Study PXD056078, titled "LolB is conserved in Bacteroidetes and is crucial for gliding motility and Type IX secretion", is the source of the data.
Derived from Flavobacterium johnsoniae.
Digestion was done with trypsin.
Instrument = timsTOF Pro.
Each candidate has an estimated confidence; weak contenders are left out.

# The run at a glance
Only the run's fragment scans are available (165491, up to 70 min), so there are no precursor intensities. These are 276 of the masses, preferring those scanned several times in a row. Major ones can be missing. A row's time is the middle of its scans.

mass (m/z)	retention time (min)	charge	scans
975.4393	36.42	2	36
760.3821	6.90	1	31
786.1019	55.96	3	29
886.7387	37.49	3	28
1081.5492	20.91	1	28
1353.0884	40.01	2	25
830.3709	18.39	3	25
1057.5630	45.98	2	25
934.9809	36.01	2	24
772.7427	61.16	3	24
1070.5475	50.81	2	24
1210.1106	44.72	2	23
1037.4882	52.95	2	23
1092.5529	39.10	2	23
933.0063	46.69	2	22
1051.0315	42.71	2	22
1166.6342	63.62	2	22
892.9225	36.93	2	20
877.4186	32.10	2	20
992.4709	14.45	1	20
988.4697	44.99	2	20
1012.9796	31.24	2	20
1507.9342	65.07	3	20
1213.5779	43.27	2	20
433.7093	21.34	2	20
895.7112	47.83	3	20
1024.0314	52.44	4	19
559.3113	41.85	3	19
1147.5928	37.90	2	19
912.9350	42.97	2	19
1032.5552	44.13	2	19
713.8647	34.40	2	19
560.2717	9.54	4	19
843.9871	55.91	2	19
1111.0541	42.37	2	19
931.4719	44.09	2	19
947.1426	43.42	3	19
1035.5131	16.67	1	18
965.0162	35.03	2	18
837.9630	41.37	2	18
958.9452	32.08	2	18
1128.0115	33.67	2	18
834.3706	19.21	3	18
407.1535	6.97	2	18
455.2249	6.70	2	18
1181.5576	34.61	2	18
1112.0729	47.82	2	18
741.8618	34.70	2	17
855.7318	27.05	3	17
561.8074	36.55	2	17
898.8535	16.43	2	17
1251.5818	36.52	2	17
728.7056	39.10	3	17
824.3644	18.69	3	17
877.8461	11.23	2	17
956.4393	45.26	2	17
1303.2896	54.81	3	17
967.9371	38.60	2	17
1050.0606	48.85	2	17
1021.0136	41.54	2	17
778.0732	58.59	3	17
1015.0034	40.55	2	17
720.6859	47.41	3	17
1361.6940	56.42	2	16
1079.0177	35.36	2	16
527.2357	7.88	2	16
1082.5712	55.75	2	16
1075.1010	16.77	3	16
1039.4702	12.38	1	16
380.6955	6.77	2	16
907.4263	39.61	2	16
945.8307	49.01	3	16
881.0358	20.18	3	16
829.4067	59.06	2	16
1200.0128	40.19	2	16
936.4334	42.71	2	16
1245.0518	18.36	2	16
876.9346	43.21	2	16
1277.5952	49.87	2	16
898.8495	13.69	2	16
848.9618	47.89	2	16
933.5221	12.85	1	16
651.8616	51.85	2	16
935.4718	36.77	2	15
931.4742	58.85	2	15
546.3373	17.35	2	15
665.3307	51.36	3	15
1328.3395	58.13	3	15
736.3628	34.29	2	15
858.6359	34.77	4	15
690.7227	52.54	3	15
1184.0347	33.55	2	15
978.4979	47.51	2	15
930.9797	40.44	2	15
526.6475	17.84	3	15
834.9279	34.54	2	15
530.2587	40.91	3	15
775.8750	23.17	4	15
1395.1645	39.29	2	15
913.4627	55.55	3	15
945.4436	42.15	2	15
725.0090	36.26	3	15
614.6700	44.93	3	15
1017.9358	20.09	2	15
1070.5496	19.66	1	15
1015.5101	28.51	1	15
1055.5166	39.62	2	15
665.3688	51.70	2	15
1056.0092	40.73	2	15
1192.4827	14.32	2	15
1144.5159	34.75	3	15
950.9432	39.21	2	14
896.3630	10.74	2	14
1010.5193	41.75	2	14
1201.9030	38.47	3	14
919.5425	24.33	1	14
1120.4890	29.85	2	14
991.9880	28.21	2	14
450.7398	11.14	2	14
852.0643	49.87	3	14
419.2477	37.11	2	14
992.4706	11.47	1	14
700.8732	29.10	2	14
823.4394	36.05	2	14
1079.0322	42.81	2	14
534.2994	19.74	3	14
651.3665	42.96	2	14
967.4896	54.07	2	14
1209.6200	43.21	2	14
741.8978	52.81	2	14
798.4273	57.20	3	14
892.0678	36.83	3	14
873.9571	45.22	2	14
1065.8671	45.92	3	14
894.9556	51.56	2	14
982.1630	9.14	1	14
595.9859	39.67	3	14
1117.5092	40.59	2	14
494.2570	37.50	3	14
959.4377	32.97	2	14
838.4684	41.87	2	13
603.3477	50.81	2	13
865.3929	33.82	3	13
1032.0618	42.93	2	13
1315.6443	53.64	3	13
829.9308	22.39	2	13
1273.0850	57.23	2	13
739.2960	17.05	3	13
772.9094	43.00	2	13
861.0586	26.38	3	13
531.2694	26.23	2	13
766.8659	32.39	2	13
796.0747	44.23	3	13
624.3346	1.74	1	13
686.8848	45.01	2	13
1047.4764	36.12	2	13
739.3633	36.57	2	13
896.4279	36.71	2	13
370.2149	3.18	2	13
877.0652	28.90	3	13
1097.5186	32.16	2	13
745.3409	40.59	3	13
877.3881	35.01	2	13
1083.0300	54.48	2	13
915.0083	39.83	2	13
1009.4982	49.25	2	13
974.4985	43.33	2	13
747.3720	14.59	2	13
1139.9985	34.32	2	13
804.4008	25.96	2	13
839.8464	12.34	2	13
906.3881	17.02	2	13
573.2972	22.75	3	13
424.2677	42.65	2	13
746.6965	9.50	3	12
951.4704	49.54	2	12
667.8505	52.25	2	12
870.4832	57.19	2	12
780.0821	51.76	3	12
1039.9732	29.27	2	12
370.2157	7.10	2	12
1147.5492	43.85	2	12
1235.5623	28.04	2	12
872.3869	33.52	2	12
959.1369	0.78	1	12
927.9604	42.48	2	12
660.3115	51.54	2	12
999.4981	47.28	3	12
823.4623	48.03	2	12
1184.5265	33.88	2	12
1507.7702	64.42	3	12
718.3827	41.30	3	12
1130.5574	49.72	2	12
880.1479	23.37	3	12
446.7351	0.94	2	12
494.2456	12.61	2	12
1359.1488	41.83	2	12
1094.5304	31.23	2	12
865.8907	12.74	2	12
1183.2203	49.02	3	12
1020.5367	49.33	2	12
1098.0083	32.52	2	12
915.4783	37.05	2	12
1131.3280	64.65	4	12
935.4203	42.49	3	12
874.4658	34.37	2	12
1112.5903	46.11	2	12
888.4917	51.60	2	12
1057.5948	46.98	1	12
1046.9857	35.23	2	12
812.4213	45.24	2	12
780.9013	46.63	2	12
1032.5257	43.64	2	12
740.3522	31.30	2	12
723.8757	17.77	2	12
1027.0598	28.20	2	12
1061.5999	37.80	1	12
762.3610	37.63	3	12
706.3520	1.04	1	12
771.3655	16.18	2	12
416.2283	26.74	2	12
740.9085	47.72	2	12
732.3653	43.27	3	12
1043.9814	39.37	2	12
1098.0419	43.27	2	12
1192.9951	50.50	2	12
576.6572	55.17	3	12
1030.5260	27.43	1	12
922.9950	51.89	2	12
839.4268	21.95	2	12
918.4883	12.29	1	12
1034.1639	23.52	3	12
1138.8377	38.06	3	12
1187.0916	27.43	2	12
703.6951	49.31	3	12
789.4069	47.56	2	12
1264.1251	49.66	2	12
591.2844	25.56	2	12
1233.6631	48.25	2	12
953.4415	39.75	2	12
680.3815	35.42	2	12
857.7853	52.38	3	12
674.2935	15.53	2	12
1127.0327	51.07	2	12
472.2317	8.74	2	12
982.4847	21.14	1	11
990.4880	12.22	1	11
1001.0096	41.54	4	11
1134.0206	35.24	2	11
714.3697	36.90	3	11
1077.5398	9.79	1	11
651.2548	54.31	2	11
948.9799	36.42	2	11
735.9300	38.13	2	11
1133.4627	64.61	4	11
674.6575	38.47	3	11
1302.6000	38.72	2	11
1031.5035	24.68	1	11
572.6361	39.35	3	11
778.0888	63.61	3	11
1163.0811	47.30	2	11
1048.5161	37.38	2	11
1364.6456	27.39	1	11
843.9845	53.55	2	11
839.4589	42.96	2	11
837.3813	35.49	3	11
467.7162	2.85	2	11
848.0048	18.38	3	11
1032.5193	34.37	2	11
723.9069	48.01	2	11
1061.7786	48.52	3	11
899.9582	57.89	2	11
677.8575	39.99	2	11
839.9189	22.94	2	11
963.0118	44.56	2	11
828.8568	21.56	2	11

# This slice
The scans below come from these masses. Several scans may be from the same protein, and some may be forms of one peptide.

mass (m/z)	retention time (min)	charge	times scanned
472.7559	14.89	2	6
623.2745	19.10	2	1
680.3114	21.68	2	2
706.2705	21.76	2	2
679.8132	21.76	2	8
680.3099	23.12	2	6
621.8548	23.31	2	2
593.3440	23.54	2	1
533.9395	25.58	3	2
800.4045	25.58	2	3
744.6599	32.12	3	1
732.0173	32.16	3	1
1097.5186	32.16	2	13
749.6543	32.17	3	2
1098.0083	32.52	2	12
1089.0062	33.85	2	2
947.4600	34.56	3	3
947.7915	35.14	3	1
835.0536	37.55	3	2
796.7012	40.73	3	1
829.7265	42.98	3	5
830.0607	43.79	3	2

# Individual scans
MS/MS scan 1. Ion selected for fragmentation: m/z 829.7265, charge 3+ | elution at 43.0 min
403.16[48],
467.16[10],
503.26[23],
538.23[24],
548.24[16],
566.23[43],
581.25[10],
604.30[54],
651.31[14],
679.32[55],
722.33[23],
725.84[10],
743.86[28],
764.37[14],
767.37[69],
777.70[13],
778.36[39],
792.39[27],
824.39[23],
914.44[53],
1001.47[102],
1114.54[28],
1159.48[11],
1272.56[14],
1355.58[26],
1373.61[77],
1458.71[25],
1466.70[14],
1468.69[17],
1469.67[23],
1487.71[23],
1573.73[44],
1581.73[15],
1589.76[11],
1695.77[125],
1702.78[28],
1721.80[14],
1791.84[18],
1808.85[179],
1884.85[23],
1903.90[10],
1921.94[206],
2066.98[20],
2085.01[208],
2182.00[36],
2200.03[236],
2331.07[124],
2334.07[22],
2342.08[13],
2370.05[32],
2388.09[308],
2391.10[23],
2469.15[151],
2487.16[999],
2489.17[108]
Identified fragments:
mz,ion
503.26,y4
604.30,y5 +T
767.37,y6 +Y
914.44,y7 +F
1001.47,y8 +S
1114.54,y9 +L
1466.70,y12 +HNT
1581.73,y13 +D
1695.77,y14 +N
1808.85,y15 +I
1921.94,y16 +L
2085.01,y17 +Y
2200.03,y18 +D
2331.07,y19 +M
777.70,y19(3+)
2388.09,y20 +G
403.16,b4
566.23,b5 +Y
679.32,b6 +L
792.39,b7 +I
1272.56,b11
1373.61,b12 +T
743.86,b13(2+) +L
1573.73,b14 +S
1791.84,y15-17
2066.98,y17-18
1468.69,b13-18
1469.67,b13-17
778.36,b14-18(2+)
1702.78,b15-18
538.23,a5
2487.16,parent
467.16,internal GMDY
First choice: VGMDYLINDHNTLSFYTNQNK
Certainty: 99%
Not ruled out: n/a
Source protein: TonB-dependent receptor, plug (Fjoh_0252, A5FND7)

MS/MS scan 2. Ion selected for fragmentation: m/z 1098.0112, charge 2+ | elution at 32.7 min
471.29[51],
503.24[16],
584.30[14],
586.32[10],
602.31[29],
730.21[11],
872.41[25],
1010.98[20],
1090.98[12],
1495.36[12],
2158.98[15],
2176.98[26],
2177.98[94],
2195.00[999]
Identified fragments:
mz,ion
471.29,y4
586.32,y5 +D
872.41,y8 +NN(deam)G
1010.98,y19(2+)
503.24,b6
602.31,b7 +V
584.30,b7-18
2195.00,parent
First choice: SSGTGIVNTDIDYNN(deam)GDPNIK
Certainty: 70%
Not ruled out: SSGTGIVNTDIDYN(deam)NGDPNIK (prob. 15%)
Source protein: TonB-dependent receptor, plug (Fjoh_0252, A5FND7)

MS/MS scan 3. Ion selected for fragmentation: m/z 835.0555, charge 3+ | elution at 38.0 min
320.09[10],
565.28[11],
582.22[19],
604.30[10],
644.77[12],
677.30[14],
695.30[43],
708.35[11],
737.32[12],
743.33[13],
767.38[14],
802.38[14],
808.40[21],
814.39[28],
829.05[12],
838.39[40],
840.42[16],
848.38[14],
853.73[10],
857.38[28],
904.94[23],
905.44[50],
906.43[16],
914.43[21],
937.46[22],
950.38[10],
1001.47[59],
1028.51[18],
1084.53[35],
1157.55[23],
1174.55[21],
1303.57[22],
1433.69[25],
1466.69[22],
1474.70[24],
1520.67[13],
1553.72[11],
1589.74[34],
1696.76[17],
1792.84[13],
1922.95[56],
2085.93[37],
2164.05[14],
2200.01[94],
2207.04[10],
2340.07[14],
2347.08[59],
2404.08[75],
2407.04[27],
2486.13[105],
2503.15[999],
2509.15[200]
Compared with scan 1, the neutral mass is about 15.99 Da heavier. The peaks in common include scan 1's y5, y6, y7, y8, y12 and y18. Moved by the same mass: that scan's b5 to 582.22, b6 to 695.30, b14 to 1589.74, y19 to 2347.08, y20 to 2404.08.
Identified fragments:
mz,ion
604.30,y5
767.38,y6 +Y
914.43,y7 +F
1001.47,y8 +S
1466.69,y12
848.38,y14(2+) +ND
904.94,y15(2+) +I
2200.01,y18 +DYL
2347.08,y19 +M(ox)
2404.08,y20 +G
582.22,b5
695.30,b6 +L
808.40,b7 +I
644.77,b11(2+)
1589.74,b14 +TLS
677.30,b6-18
743.33,b13-17(2+)
2340.07,b20-17
829.05,parent-18(3+)
2503.15,parent
320.09,internal GM(ox)D
First choice: VGM(ox)DYLINDHNTLSFYTNQNK
Certainty: 99%
Not ruled out: n/a
Source protein: TonB-dependent receptor, plug (Fjoh_0252, A5FND7)

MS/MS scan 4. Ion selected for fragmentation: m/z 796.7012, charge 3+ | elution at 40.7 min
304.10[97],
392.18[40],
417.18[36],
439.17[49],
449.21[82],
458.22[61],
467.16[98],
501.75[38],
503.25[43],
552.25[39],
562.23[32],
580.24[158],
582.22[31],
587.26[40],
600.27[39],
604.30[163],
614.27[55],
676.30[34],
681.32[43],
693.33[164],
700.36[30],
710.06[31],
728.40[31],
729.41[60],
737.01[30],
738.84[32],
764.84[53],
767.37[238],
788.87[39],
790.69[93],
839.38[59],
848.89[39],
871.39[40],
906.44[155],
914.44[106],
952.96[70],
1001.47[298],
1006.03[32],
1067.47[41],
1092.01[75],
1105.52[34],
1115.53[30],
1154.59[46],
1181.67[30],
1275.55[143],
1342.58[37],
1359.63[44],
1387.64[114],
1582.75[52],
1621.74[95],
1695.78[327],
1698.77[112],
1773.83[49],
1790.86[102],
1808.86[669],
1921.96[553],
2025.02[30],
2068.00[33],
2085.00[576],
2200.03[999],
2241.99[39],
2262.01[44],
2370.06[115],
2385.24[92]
Compared with scan 1, this peptide measures about 99.08 Da lighter. The peaks in common include scan 1's y6, y7, y8, y14, y15, y16, y17 and y18. Shifted by that mass: that scan's b4 to 304.10 (b3 here), b5 to 467.16 (b4 here), b6 to 580.24 (b5 here), b7 to 693.33 (b6 here).
Identified fragments:
mz,ion
503.25,y4
604.30,y5 +T
767.37,y6 +Y
914.44,y7 +F
1001.47,y8 +S
1695.78,y14
1808.86,y15 +I
1921.96,y16 +L
2085.00,y17 +Y
2200.03,y18 +D
304.10,b3 +GMD
467.16,b4 +Y
580.24,b5 +L
693.33,b6 +I
587.26,b10(2+)
1387.64,b12 +TL
1621.74,b14 +SF
2241.99,b19
449.21,y7-17(2+)
839.38,y14-18(2+)
1790.86,y15-18
952.96,y16-17(2+)
2068.00,y17-17
1092.01,y18-17(2+)
562.23,b5-18
439.17,a4
552.25,a5
392.18,internal DYL
First choice: GMDYLINDHNTLSFYTNQNK
Certainty: 99%
Not ruled out: n/a
Source protein: TonB-dependent receptor, plug (Fjoh_0252, A5FND7)

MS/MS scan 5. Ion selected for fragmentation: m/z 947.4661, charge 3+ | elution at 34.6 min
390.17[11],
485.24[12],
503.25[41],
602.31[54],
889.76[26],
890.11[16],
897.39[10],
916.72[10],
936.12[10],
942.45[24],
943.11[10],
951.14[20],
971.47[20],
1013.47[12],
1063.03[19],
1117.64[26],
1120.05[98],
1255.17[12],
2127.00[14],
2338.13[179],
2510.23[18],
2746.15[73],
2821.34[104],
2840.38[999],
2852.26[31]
Identified fragments:
mz,ion
1117.64,y9
1063.03,y18(2+)
1120.05,y19(2+) +N
2338.13,y20 +V
390.17,b5
503.25,b6 +I
602.31,b7 +V
485.24,b6-18
2840.38,parent
First choice: SSGTGIVNTDIDYNNGDPNIKNIYQK
Certainty: 60%
Not ruled out: n/a
Source protein: TonB-dependent receptor, plug (Fjoh_0252, A5FND7), if the peptide is right

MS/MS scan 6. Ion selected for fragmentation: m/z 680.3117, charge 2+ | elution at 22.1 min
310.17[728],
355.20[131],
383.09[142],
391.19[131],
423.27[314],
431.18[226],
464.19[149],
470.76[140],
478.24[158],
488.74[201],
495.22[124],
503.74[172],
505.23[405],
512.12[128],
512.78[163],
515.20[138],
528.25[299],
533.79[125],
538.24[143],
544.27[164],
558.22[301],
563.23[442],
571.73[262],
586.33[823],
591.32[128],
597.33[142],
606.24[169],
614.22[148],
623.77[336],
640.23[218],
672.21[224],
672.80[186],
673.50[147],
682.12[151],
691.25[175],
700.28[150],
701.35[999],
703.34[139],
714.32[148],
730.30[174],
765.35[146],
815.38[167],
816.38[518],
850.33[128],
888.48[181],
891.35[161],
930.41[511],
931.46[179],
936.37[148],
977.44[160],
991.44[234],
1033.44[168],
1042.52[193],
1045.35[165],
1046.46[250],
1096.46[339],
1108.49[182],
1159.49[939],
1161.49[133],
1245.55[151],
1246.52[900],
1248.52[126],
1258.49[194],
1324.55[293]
Identified fragments:
mz,ion
310.17,y2 +YK
423.27,y3 +L
586.33,y4 +Y
701.35,y5 +N(deam)
816.38,y6 +D
930.41,y7 +N
1159.49,y9 +ND
1246.52,y10 +S
623.77,y10(2+)
571.73,y9-17(2+)
First choice: ISNDNDN(deam)YLYK
Certainty: 98%
Not ruled out: n/a
Source protein: TonB-dependent receptor, plug (Fjoh_0252, A5FND7)

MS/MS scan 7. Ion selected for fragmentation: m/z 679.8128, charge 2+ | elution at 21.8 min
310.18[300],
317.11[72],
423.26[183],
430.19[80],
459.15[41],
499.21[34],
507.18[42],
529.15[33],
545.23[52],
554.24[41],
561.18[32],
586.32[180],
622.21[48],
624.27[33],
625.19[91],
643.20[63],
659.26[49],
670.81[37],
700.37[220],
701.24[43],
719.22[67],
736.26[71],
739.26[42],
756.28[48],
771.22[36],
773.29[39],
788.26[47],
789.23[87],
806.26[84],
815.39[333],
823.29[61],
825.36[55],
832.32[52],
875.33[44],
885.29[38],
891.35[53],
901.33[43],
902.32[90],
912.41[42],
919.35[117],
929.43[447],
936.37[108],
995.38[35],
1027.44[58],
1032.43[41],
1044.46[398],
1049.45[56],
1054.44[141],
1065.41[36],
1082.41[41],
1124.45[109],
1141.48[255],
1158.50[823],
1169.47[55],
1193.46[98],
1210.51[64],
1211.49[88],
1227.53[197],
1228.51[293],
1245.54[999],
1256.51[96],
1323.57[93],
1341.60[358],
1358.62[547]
Compared with scan 6, the neutral mass is about 1.00 Da lighter. Shared peaks include scan 6's y2, y3 and y4. Moved by the same mass: that scan's y5 to 700.37, y6 to 815.39, y7 to 929.43, y9 to 1158.50, y10 to 1245.54.
Identified fragments:
mz,ion
310.18,y2 +YK
423.26,y3 +L
586.32,y4 +Y
700.37,y5 +N
815.39,y6 +D
929.43,y7 +N
1044.46,y8 +D
1158.50,y9 +N
1245.54,y10 +S
430.19,b4
659.26,b6 +ND
936.37,b8 +NY
1049.45,b9 +L
912.41,y7-17
1027.44,y8-17
1141.48,y9-17
1227.53,y10-18
1228.51,y10-17
756.28,b7-17
919.35,b8-17
1032.43,b9-17
670.81,parent-18(2+)
1358.62,parent
317.11,internal SND
459.15,internal NDND
507.18,internal NDNY
First choice: ISNDNDNYLYK
Certainty: 99%
Not ruled out: n/a
Source protein: TonB-dependent receptor, plug (Fjoh_0252, A5FND7)

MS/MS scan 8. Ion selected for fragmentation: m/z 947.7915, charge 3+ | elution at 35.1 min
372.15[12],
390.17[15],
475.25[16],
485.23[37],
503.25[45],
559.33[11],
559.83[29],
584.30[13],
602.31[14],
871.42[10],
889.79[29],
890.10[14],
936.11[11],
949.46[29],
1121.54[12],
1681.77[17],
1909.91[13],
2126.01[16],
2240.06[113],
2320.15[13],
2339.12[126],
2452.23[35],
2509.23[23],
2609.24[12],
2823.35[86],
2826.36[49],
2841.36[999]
Identified fragments:
mz,ion
559.33,y9(2+)
1909.91,y16
2126.01,y18 +TD
2240.06,y19 +N
2339.12,y20 +V
2452.23,y21 +I
2509.23,y22 +G
390.17,b5
503.25,b6 +I
602.31,b7 +V
372.15,b5-18
485.23,b6-18
584.30,b7-18
475.25,a6
2841.36,parent
First choice: SSGTGIVNTDIDYNN(deam)GDPNIKNIYQK
Certainty: 65%
Not ruled out: SSGTGIVNTDIDYN(deam)NGDPNIKNIYQK (prob. 15%)
Source protein: TonB-dependent receptor, plug (Fjoh_0252, A5FND7), if the peptide is right

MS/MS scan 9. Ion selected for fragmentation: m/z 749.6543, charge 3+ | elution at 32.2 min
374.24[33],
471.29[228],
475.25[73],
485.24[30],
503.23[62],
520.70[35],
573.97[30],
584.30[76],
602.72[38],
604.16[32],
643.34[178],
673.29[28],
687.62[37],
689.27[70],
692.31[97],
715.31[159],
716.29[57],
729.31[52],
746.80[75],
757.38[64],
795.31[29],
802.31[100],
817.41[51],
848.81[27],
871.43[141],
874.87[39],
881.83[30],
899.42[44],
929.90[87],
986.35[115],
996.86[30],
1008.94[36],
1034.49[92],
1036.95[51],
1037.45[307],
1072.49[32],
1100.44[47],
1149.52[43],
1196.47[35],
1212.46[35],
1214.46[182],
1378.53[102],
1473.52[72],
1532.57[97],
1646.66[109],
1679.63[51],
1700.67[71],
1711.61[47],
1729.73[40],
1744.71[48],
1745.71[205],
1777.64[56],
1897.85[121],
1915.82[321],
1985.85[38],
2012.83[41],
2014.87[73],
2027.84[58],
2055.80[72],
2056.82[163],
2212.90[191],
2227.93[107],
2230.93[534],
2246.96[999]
Identified fragments:
mz,ion
374.24,y3 +NIK
471.29,y4 +P
643.34,y6 +GD
757.38,y7 +N
871.43,y8 +N
1034.49,y9 +Y
1149.52,y10 +D
1744.71,y15
1036.95,y19(2+)
817.41,b9
485.24,b6-18
584.30,b7-18
1473.52,b14-17
First choice: SSGTGIVNTDIDYNNGDPNIK with an iron(III) ion in place of three protons (+52.911 Da); the site is not settled
Certainty: 90%
Not ruled out: n/a
Source protein: TonB-dependent receptor, plug (Fjoh_0252, A5FND7)

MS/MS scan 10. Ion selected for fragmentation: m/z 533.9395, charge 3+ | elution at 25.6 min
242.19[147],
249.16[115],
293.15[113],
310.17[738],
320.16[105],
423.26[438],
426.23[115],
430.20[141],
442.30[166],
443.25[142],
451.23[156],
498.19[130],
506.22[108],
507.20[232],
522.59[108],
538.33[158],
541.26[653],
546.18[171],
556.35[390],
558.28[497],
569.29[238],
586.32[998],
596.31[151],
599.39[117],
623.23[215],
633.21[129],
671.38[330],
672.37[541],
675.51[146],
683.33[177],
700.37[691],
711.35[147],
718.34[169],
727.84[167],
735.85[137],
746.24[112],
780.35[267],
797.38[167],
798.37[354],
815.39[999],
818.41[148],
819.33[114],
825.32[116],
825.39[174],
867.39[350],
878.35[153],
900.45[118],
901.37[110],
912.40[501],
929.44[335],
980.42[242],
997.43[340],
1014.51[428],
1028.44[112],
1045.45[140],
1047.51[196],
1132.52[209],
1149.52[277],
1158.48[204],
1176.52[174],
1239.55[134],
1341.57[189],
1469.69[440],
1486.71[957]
Compared with scan 7, the neutral mass is about 241.19 Da heavier. Recurring here: that scan's y2, y3, y4, y5, y6 and y7. Moved by the same mass: scan 7's b4 to 671.38 (b6 here), b6 to 900.45 (b8 here), y10 to 1486.71 (y12 here).
Identified fragments:
mz,ion
310.17,y2 +YK
423.26,y3 +L
586.32,y4 +Y
700.37,y5 +N
815.39,y6 +D
929.44,y7 +N
1486.71,y12
242.19,b2 +LK
442.30,b4 +IS
556.35,b5 +N
671.38,b6 +D
900.45,b8 +ND
293.15,y2-17
569.29,y4-17
683.33,y5-17
797.38,y6-18
798.37,y6-17
912.40,y7-17
1341.57,y11-17
1469.69,y12-17
538.33,b5-18
718.34,b12-18(2+)
506.22,internal DNYL
First choice: LKISNDNDNYLYK
Certainty: 99%
Not ruled out: n/a
Source protein: TonB-dependent receptor, plug (Fjoh_0252, A5FND7)

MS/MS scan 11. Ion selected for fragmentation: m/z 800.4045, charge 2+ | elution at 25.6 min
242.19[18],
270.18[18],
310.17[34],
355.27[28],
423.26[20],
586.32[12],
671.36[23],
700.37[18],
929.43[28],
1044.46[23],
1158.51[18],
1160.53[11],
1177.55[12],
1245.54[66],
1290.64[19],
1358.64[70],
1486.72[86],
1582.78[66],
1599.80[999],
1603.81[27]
The same neutral mass as scan 10, at another charge and at about the same time. Recurring here: that scan's b2, y2, y3, y4, y5, y7 and y12.
Identified fragments:
mz,ion
310.17,y2 +YK
423.26,y3 +L
586.32,y4 +Y
700.37,y5 +N
929.43,y7 +ND
1044.46,y8 +D
1158.51,y9 +N
1245.54,y10 +S
1358.64,y11 +I
1486.72,y12 +K
242.19,b2 +LK
355.27,b3 +I
1177.55,b10
1290.64,b11 +L
1160.53,b10-17
1599.80,parent
First choice: LKISNDNDNYLYK
Certainty: 99%
Not ruled out: n/a
Source protein: TonB-dependent receptor, plug (Fjoh_0252, A5FND7)

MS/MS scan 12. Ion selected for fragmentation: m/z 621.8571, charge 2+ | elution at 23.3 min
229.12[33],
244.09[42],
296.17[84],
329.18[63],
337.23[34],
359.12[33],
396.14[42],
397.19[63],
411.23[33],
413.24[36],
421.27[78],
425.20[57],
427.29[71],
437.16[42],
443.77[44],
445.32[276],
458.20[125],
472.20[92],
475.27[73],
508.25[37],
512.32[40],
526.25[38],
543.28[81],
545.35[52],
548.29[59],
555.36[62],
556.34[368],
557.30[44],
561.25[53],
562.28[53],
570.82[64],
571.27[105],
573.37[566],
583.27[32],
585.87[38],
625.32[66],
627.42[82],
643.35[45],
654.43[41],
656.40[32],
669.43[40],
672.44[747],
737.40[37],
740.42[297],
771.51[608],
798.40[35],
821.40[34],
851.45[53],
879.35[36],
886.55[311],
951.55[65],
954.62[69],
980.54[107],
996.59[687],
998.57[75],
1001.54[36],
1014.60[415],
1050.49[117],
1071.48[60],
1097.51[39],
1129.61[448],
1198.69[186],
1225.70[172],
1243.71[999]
Identified fragments:
mz,ion
445.32,y3 +K(cam)LK
573.37,y4 +Q
672.44,y5 +V
771.51,y6 +V
886.55,y7 +D
443.77,y7(2+)
1014.60,y8 +Q
1129.61,y9 +D
229.12,b2 +LD
472.20,b4 +QD
571.27,b5 +V
798.40,b7 +VQ
555.36,y4-18
556.34,y4-17
996.59,y8-18
329.18,a3
543.28,a5
359.12,internal DQD
512.32,internal VVQK(cam)
First choice: LDQDVVQK(cam)LK
Certainty: 70%
Not ruled out: LDQDVVQKLK(cam) (prob. 5%)
Source protein: TonB-dependent receptor, plug (Fjoh_0252, A5FND7), if the peptide is right

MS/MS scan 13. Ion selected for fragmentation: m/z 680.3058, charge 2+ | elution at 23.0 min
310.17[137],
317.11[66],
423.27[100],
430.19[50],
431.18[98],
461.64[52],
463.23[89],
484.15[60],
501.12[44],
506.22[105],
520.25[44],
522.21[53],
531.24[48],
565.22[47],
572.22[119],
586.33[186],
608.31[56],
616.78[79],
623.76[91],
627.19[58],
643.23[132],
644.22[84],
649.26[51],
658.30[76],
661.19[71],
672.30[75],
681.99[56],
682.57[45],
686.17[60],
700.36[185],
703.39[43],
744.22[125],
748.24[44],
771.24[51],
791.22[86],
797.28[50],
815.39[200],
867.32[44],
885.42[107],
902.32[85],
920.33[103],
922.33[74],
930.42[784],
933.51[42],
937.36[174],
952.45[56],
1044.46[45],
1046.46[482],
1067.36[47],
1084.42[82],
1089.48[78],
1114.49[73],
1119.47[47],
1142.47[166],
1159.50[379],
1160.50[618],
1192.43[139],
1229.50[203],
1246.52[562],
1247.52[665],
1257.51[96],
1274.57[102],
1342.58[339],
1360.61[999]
Same precursor as scan 6. A modification may sit on another residue here, which would move the fragments between the two sites. The peaks in common include that scan's y2, y4, y7, y9, y10 and y10(2+).
Identified fragments:
mz,ion
310.17,y2 +YK
586.33,y4 +YL
700.36,y5 +N
815.39,y6 +D
930.42,y7 +N(deam)
1159.50,y9 +ND
1246.52,y10 +S
623.76,y10(2+)
430.19,b4
937.36,b8
1142.47,y9-17
1229.50,y10-17
643.23,b6-17
920.33,b8-17
317.11,internal SND
506.22,internal DNYL
1247.52,y10+i
First choice: ISNDN(deam)DNYLYK
Certainty: 98%
Not ruled out: n/a
Source protein: TonB-dependent receptor, plug (Fjoh_0252, A5FND7)

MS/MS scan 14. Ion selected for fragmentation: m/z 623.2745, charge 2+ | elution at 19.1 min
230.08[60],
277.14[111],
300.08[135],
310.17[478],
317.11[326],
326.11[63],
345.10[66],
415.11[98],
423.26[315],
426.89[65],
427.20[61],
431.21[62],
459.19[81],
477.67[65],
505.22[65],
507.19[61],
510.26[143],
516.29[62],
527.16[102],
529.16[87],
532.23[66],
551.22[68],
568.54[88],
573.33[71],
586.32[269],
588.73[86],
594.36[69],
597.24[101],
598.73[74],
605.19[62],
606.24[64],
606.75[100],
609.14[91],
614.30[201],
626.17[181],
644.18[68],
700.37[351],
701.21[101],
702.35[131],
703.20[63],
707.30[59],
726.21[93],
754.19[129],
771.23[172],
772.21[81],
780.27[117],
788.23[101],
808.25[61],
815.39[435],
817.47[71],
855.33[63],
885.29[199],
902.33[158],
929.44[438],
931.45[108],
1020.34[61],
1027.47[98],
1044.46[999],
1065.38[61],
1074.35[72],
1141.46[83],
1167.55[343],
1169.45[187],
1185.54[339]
Compared with scan 7, the neutral mass is about 113.08 Da lighter. Recurring here: scan 7's y2, y3, y4, y5, y6, y7 and y8.
Identified fragments:
mz,ion
310.17,y2 +YK
423.26,y3 +L
586.32,y4 +Y
700.37,y5 +N
815.39,y6 +D
929.44,y7 +N
1044.46,y8 +D
317.11,b3 +SND
1141.46,y9-17
300.08,b3-17
230.08,internal ND
345.10,internal DND
First choice: SNDNDNYLYK
Certainty: 99%
Not ruled out: n/a
Source protein: TonB-dependent receptor, plug (Fjoh_0252, A5FND7)

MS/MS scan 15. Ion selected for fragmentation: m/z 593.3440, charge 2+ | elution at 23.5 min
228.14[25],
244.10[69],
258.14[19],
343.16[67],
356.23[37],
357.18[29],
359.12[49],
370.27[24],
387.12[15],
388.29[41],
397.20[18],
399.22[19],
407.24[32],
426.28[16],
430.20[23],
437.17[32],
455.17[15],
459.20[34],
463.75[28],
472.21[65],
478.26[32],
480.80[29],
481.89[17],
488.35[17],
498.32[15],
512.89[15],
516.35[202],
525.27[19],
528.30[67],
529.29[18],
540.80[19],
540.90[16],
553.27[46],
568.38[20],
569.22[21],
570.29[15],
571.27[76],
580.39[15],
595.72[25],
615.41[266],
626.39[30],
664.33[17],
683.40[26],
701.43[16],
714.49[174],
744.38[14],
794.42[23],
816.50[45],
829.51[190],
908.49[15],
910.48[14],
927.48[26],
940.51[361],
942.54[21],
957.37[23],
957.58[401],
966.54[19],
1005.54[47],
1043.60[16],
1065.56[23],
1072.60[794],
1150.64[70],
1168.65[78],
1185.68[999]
Identified fragments:
mz,ion
388.29,y3 +KLK
516.35,y4 +Q
615.41,y5 +V
714.49,y6 +V
829.51,y7 +D
957.58,y8 +Q
1072.60,y9 +D
357.18,b3 +LDQ
472.21,b4 +D
571.27,b5 +V
463.75,b8(2+) +VQK
528.30,y9-17(2+)
455.17,b4-17
908.49,b8-18
1185.68,parent
343.16,internal QDV
356.23,internal VQK
First choice: LDQDVVQKLK
Certainty: 99%
Not ruled out: n/a
Source protein: TonB-dependent receptor, plug (Fjoh_0252, A5FND7)

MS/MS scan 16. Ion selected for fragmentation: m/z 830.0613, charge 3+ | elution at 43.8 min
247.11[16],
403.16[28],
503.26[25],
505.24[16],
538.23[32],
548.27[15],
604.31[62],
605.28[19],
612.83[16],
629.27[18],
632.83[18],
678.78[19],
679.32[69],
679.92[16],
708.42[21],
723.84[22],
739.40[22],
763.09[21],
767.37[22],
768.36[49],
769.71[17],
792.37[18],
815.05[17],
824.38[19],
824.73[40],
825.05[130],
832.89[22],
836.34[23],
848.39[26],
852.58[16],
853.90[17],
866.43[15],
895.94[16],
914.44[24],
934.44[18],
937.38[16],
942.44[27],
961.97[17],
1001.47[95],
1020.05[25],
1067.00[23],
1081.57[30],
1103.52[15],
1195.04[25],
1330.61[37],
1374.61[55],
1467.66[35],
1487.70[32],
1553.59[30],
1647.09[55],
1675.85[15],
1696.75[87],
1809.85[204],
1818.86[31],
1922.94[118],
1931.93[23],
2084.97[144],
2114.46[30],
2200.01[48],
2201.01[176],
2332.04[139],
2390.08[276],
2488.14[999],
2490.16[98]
Relative to scan 1, this peptide measures about 1.00 Da heavier. The peaks in common include that scan's b4, b6, y4, y5, y6, y7 and y8. Shifted by that mass: that scan's b12 to 1374.61, y14 to 1696.75, y15 to 1809.85, y16 to 1922.94, y18 to 2201.01.
Identified fragments:
mz,ion
503.26,y4
604.31,y5 +T
767.37,y6 +Y
914.44,y7 +F
1001.47,y8 +S
1330.61,y11 +N(deam)TL
1467.66,y12 +H
1696.75,y14 +ND
1809.85,y15 +I
1922.94,y16 +L
961.97,y16(2+)
2201.01,y18 +DY
2332.04,y19 +M
1195.04,y20(2+) +G
403.16,b4
679.32,b6 +YL
1374.61,b12
1487.70,b13 +L
678.78,b12-18(2+)
824.38,parent-17(3+)
2488.14,parent
First choice: VGMDYLINDHN(deam)TLSFYTNQNK
Certainty: 85%
Not ruled out: VGMDYLIN(deam)DHNTLSFYTNQNK (prob. 10%)
Source protein: TonB-dependent receptor, plug (Fjoh_0252, A5FND7)

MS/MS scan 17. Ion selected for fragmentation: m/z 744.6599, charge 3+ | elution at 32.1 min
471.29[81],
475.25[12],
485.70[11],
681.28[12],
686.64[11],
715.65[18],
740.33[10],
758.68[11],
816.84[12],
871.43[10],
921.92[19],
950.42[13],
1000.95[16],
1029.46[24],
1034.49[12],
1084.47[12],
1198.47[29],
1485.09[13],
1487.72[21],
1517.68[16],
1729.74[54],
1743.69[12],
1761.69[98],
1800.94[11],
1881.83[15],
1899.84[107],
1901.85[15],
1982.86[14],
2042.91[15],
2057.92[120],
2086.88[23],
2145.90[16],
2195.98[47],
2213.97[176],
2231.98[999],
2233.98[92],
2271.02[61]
Identified fragments:
mz,ion
471.29,y4
871.43,y8
1034.49,y9 +Y
1729.74,y15
921.92,y16(2+) +I
1899.84,y17 +G
950.42,y17(2+)
1000.95,y18(2+) +T
2057.92,y19 +G
1029.46,y19(2+)
686.64,y19(3+)
1198.47,b12
1761.69,b17
1881.83,y17-18
1982.86,y18-18
1743.69,b17-18
2231.98,parent
First choice: SSGTGIVNTDIDYNNGDPNIK plus a calcium ion in place of two protons (+37.947 Da), site not determined
Certainty: 40%
Not ruled out: n/a
Source protein: TonB-dependent receptor, plug (Fjoh_0252, A5FND7), if the peptide is right

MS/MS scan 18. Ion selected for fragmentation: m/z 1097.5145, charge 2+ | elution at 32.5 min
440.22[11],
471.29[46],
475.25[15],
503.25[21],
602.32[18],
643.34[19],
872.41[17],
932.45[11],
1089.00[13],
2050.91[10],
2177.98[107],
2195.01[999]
Identified fragments:
mz,ion
471.29,y4
643.34,y6 +GD
503.25,b6
602.32,b7 +V
932.45,b10 +NTD
475.25,a6
1089.00,parent-17(2+)
First choice: SSGTGIVNTDIDYNNGDPNIK
Certainty: 90%
Not ruled out: n/a
Source protein: TonB-dependent receptor, plug (Fjoh_0252, A5FND7)

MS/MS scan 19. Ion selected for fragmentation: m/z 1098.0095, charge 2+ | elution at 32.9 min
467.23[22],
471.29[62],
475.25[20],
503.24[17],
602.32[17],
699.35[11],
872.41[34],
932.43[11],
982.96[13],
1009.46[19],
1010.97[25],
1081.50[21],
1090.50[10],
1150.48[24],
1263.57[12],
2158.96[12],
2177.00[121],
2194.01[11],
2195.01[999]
Against scan 18, the neutral mass is about 0.99 Da heavier. Shared peaks include that scan's b6, b7, b10 and y4.
Identified fragments:
mz,ion
471.29,y4
872.41,y8
1150.48,y10 +DY
1263.57,y11 +I
1010.97,y19(2+)
503.24,b6
602.32,b7 +V
932.43,b10 +NTD
475.25,a6
2195.01,parent
First choice: SSGTGIVNTDIDYNN(deam)GDPNIK
Certainty: 70%
Not ruled out: SSGTGIVNTDIDYN(deam)NGDPNIK (prob. 15%)
Source protein: TonB-dependent receptor, plug (Fjoh_0252, A5FND7)

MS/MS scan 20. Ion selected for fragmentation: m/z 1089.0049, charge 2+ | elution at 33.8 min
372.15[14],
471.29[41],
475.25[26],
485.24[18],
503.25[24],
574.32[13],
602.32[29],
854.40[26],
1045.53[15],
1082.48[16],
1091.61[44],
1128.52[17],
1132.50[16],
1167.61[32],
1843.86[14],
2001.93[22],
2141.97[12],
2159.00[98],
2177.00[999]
Identified fragments:
mz,ion
471.29,y4
854.40,y8
1132.50,y10 +DY
503.25,b6
602.32,b7 +V
1045.53,b11
372.15,b5-18
485.24,b6-18
475.25,a6
574.32,a7
2177.00,parent
First choice: SSGTGIVNTDIDYN(-nh3)NGDPNIK
Certainty: 20%
Not ruled out: SSGTGIVNTDIDYNN(-nh3)GDPNIK (prob. 20%)
Source protein: TonB-dependent receptor, plug (Fjoh_0252, A5FND7), if the peptide is right

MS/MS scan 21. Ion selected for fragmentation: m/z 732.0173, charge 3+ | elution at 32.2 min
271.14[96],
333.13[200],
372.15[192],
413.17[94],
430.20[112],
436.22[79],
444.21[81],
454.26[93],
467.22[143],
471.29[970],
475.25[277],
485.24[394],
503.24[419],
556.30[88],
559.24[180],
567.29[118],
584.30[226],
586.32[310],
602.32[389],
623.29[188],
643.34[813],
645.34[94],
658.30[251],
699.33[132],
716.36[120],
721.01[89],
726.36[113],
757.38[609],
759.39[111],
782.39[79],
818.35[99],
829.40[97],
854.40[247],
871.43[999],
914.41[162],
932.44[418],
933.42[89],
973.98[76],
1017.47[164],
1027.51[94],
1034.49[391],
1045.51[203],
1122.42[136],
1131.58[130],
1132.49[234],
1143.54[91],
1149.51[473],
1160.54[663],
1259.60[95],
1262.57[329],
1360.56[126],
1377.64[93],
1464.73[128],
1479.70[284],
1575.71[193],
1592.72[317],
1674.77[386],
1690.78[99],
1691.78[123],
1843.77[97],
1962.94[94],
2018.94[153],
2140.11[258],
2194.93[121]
The same neutral mass as scan 18, at another charge and at about the same time. Shared peaks include that scan's b6, b7, b10, y4 and y6.
Identified fragments:
mz,ion
471.29,y4
586.32,y5 +D
643.34,y6 +G
757.38,y7 +N
871.43,y8 +N
436.22,y8(2+)
1034.49,y9 +Y
1149.51,y10 +D
1377.64,y12 +DI
1592.72,y14 +NT
1691.78,y15 +V
1962.94,y18 +TGI
503.24,b6
602.32,b7 +V
716.36,b8 +N
932.44,b10 +TD
1045.51,b11 +I
1160.54,b12 +D
854.40,y8-17
1017.47,y9-17
1132.49,y10-17
623.29,y11-17(2+)
1575.71,y14-17
1674.77,y15-17
372.15,b5-18
485.24,b6-18
584.30,b7-18
699.33,b8-17
914.41,b10-18
1027.51,b11-18
475.25,a6
First choice: SSGTGIVNTDIDYNNGDPNIK
Certainty: 99%
Not ruled out: n/a
Source protein: TonB-dependent receptor, plug (Fjoh_0252, A5FND7)

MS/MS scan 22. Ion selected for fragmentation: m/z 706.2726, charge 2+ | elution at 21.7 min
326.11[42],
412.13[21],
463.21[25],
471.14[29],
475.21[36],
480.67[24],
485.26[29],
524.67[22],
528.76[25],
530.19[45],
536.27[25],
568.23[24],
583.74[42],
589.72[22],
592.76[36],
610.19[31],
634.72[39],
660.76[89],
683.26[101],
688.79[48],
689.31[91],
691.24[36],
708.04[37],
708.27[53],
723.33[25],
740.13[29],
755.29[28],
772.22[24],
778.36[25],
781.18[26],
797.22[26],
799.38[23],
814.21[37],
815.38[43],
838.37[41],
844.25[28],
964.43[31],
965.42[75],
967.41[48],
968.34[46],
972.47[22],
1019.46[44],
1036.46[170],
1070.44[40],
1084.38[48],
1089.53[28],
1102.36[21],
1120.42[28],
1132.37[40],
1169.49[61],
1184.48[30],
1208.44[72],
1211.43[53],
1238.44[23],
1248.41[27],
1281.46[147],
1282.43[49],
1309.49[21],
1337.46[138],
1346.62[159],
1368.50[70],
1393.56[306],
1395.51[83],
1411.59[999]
Identified fragments:
mz,ion
1211.43,y9
1102.36,b9
1248.41,b10-17
First choice: ISNDNDNYLYK plus an iron(III) ion in place of three protons (+52.911 Da), site not determined
Certainty: 40%
Not ruled out: n/a
Source protein: TonB-dependent receptor, plug (Fjoh_0252, A5FND7), if the peptide is right

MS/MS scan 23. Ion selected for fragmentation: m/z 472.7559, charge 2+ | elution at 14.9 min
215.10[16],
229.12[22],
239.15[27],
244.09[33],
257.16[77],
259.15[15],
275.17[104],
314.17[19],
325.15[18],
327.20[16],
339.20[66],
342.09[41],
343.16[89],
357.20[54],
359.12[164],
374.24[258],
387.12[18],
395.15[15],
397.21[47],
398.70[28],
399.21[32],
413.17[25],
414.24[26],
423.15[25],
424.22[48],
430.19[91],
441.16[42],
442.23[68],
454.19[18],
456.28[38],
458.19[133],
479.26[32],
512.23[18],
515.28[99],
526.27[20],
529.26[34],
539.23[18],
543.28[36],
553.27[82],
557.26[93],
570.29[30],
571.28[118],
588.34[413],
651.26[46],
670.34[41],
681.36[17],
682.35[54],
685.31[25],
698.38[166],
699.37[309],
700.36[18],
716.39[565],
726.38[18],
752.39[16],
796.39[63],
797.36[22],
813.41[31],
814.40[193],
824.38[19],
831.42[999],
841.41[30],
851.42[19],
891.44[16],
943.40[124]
Relative to scan 15, this peptide measures about 241.18 Da lighter. Recurring here: scan 15's b5. Moved by the same mass: that scan's y4 to 275.17 (y2 here), y5 to 374.24 (y3 here), y7 to 588.34 (y5 here), y8 to 716.39 (y6 here), y9 to 831.42 (y7 here).
Identified fragments:
mz,ion
275.17,y2 +QK
374.24,y3 +V
588.34,y5 +DV
716.39,y6 +Q
831.42,y7 +D
571.28,b5
670.34,b6 +V
257.16,y2-18
456.28,y4-17
698.38,y6-18
699.37,y6-17
813.41,y7-18
814.40,y7-17
454.19,b4-18
553.27,b5-18
543.28,a5
215.10,internal DV
244.09,internal DQ
314.17,internal DVV
343.16,internal QDV
359.12,internal DQD
442.23,internal QDVV
458.19,internal DQDV
First choice: LDQDVVQK
Certainty: 99%
Not ruled out: n/a
Source protein: TonB-dependent receptor, plug (Fjoh_0252, A5FND7)

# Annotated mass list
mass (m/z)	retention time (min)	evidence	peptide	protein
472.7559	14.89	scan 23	LDQDVVQK	TonB-dependent receptor, plug (A5FND7)
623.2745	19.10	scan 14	SNDNDNYLYK	TonB-dependent receptor, plug (A5FND7)
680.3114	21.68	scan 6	ISNDNDN(deam)YLYK	TonB-dependent receptor, plug (A5FND7)
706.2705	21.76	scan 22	ISNDNDNYLYK plus an iron(III) ion in place of three protons (+52.911 Da), site not determined (only a guess)	TonB-dependent receptor, plug (A5FND7), if the peptide is right
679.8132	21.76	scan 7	ISNDNDNYLYK	TonB-dependent receptor, plug (A5FND7)
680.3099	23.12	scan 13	ISNDN(deam)DNYLYK	TonB-dependent receptor, plug (A5FND7)
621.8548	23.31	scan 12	LDQDVVQK(cam)LK (uncertain)	TonB-dependent receptor, plug (A5FND7), if the peptide is right
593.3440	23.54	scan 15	LDQDVVQKLK	TonB-dependent receptor, plug (A5FND7)
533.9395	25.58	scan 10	LKISNDNDNYLYK	TonB-dependent receptor, plug (A5FND7)
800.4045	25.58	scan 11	LKISNDNDNYLYK	TonB-dependent receptor, plug (A5FND7)
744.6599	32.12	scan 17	SSGTGIVNTDIDYNNGDPNIK with a calcium ion in place of two protons (+37.947 Da) (unlocalised) (only a guess)	TonB-dependent receptor, plug (A5FND7), if the peptide is right
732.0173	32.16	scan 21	SSGTGIVNTDIDYNNGDPNIK	TonB-dependent receptor, plug (A5FND7)
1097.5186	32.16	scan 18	SSGTGIVNTDIDYNNGDPNIK	TonB-dependent receptor, plug (A5FND7)
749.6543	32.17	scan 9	SSGTGIVNTDIDYNNGDPNIK with an iron(III) ion in place of three protons (+52.911 Da) (unlocalised)	TonB-dependent receptor, plug (A5FND7)
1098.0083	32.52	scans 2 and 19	SSGTGIVNTDIDYNN(deam)GDPNIK (site uncertain)	TonB-dependent receptor, plug (A5FND7)
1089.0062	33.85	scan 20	SSGTGIVNTDIDYN(-nh3)NGDPNIK (only a guess)	TonB-dependent receptor, plug (A5FND7), if the peptide is right
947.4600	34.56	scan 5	SSGTGIVNTDIDYNNGDPNIKNIYQK (uncertain)	TonB-dependent receptor, plug (A5FND7), if the peptide is right
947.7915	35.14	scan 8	SSGTGIVNTDIDYNN(deam)GDPNIKNIYQK (uncertain)	TonB-dependent receptor, plug (A5FND7), if the peptide is right
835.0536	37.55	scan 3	VGM(ox)DYLINDHNTLSFYTNQNK	TonB-dependent receptor, plug (A5FND7)
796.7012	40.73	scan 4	GMDYLINDHNTLSFYTNQNK	TonB-dependent receptor, plug (A5FND7)
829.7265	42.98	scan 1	VGMDYLINDHNTLSFYTNQNK	TonB-dependent receptor, plug (A5FND7)
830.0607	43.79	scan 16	VGMDYLINDHN(deam)TLSFYTNQNK (site uncertain)	TonB-dependent receptor, plug (A5FND7)

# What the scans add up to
- Scans 1, 2, 3, 4, 6, 7, 9, 10, 11, 13, 14, 15, 16, 18, 19, 21 and 23: 8 peptides of TonB-dependent receptor, plug (Fjoh_0252, A5FND7). These scans cover residues 281-343 of its 805 residues. Scans 5, 8, 12, 17, 20 and 22 may belong here too.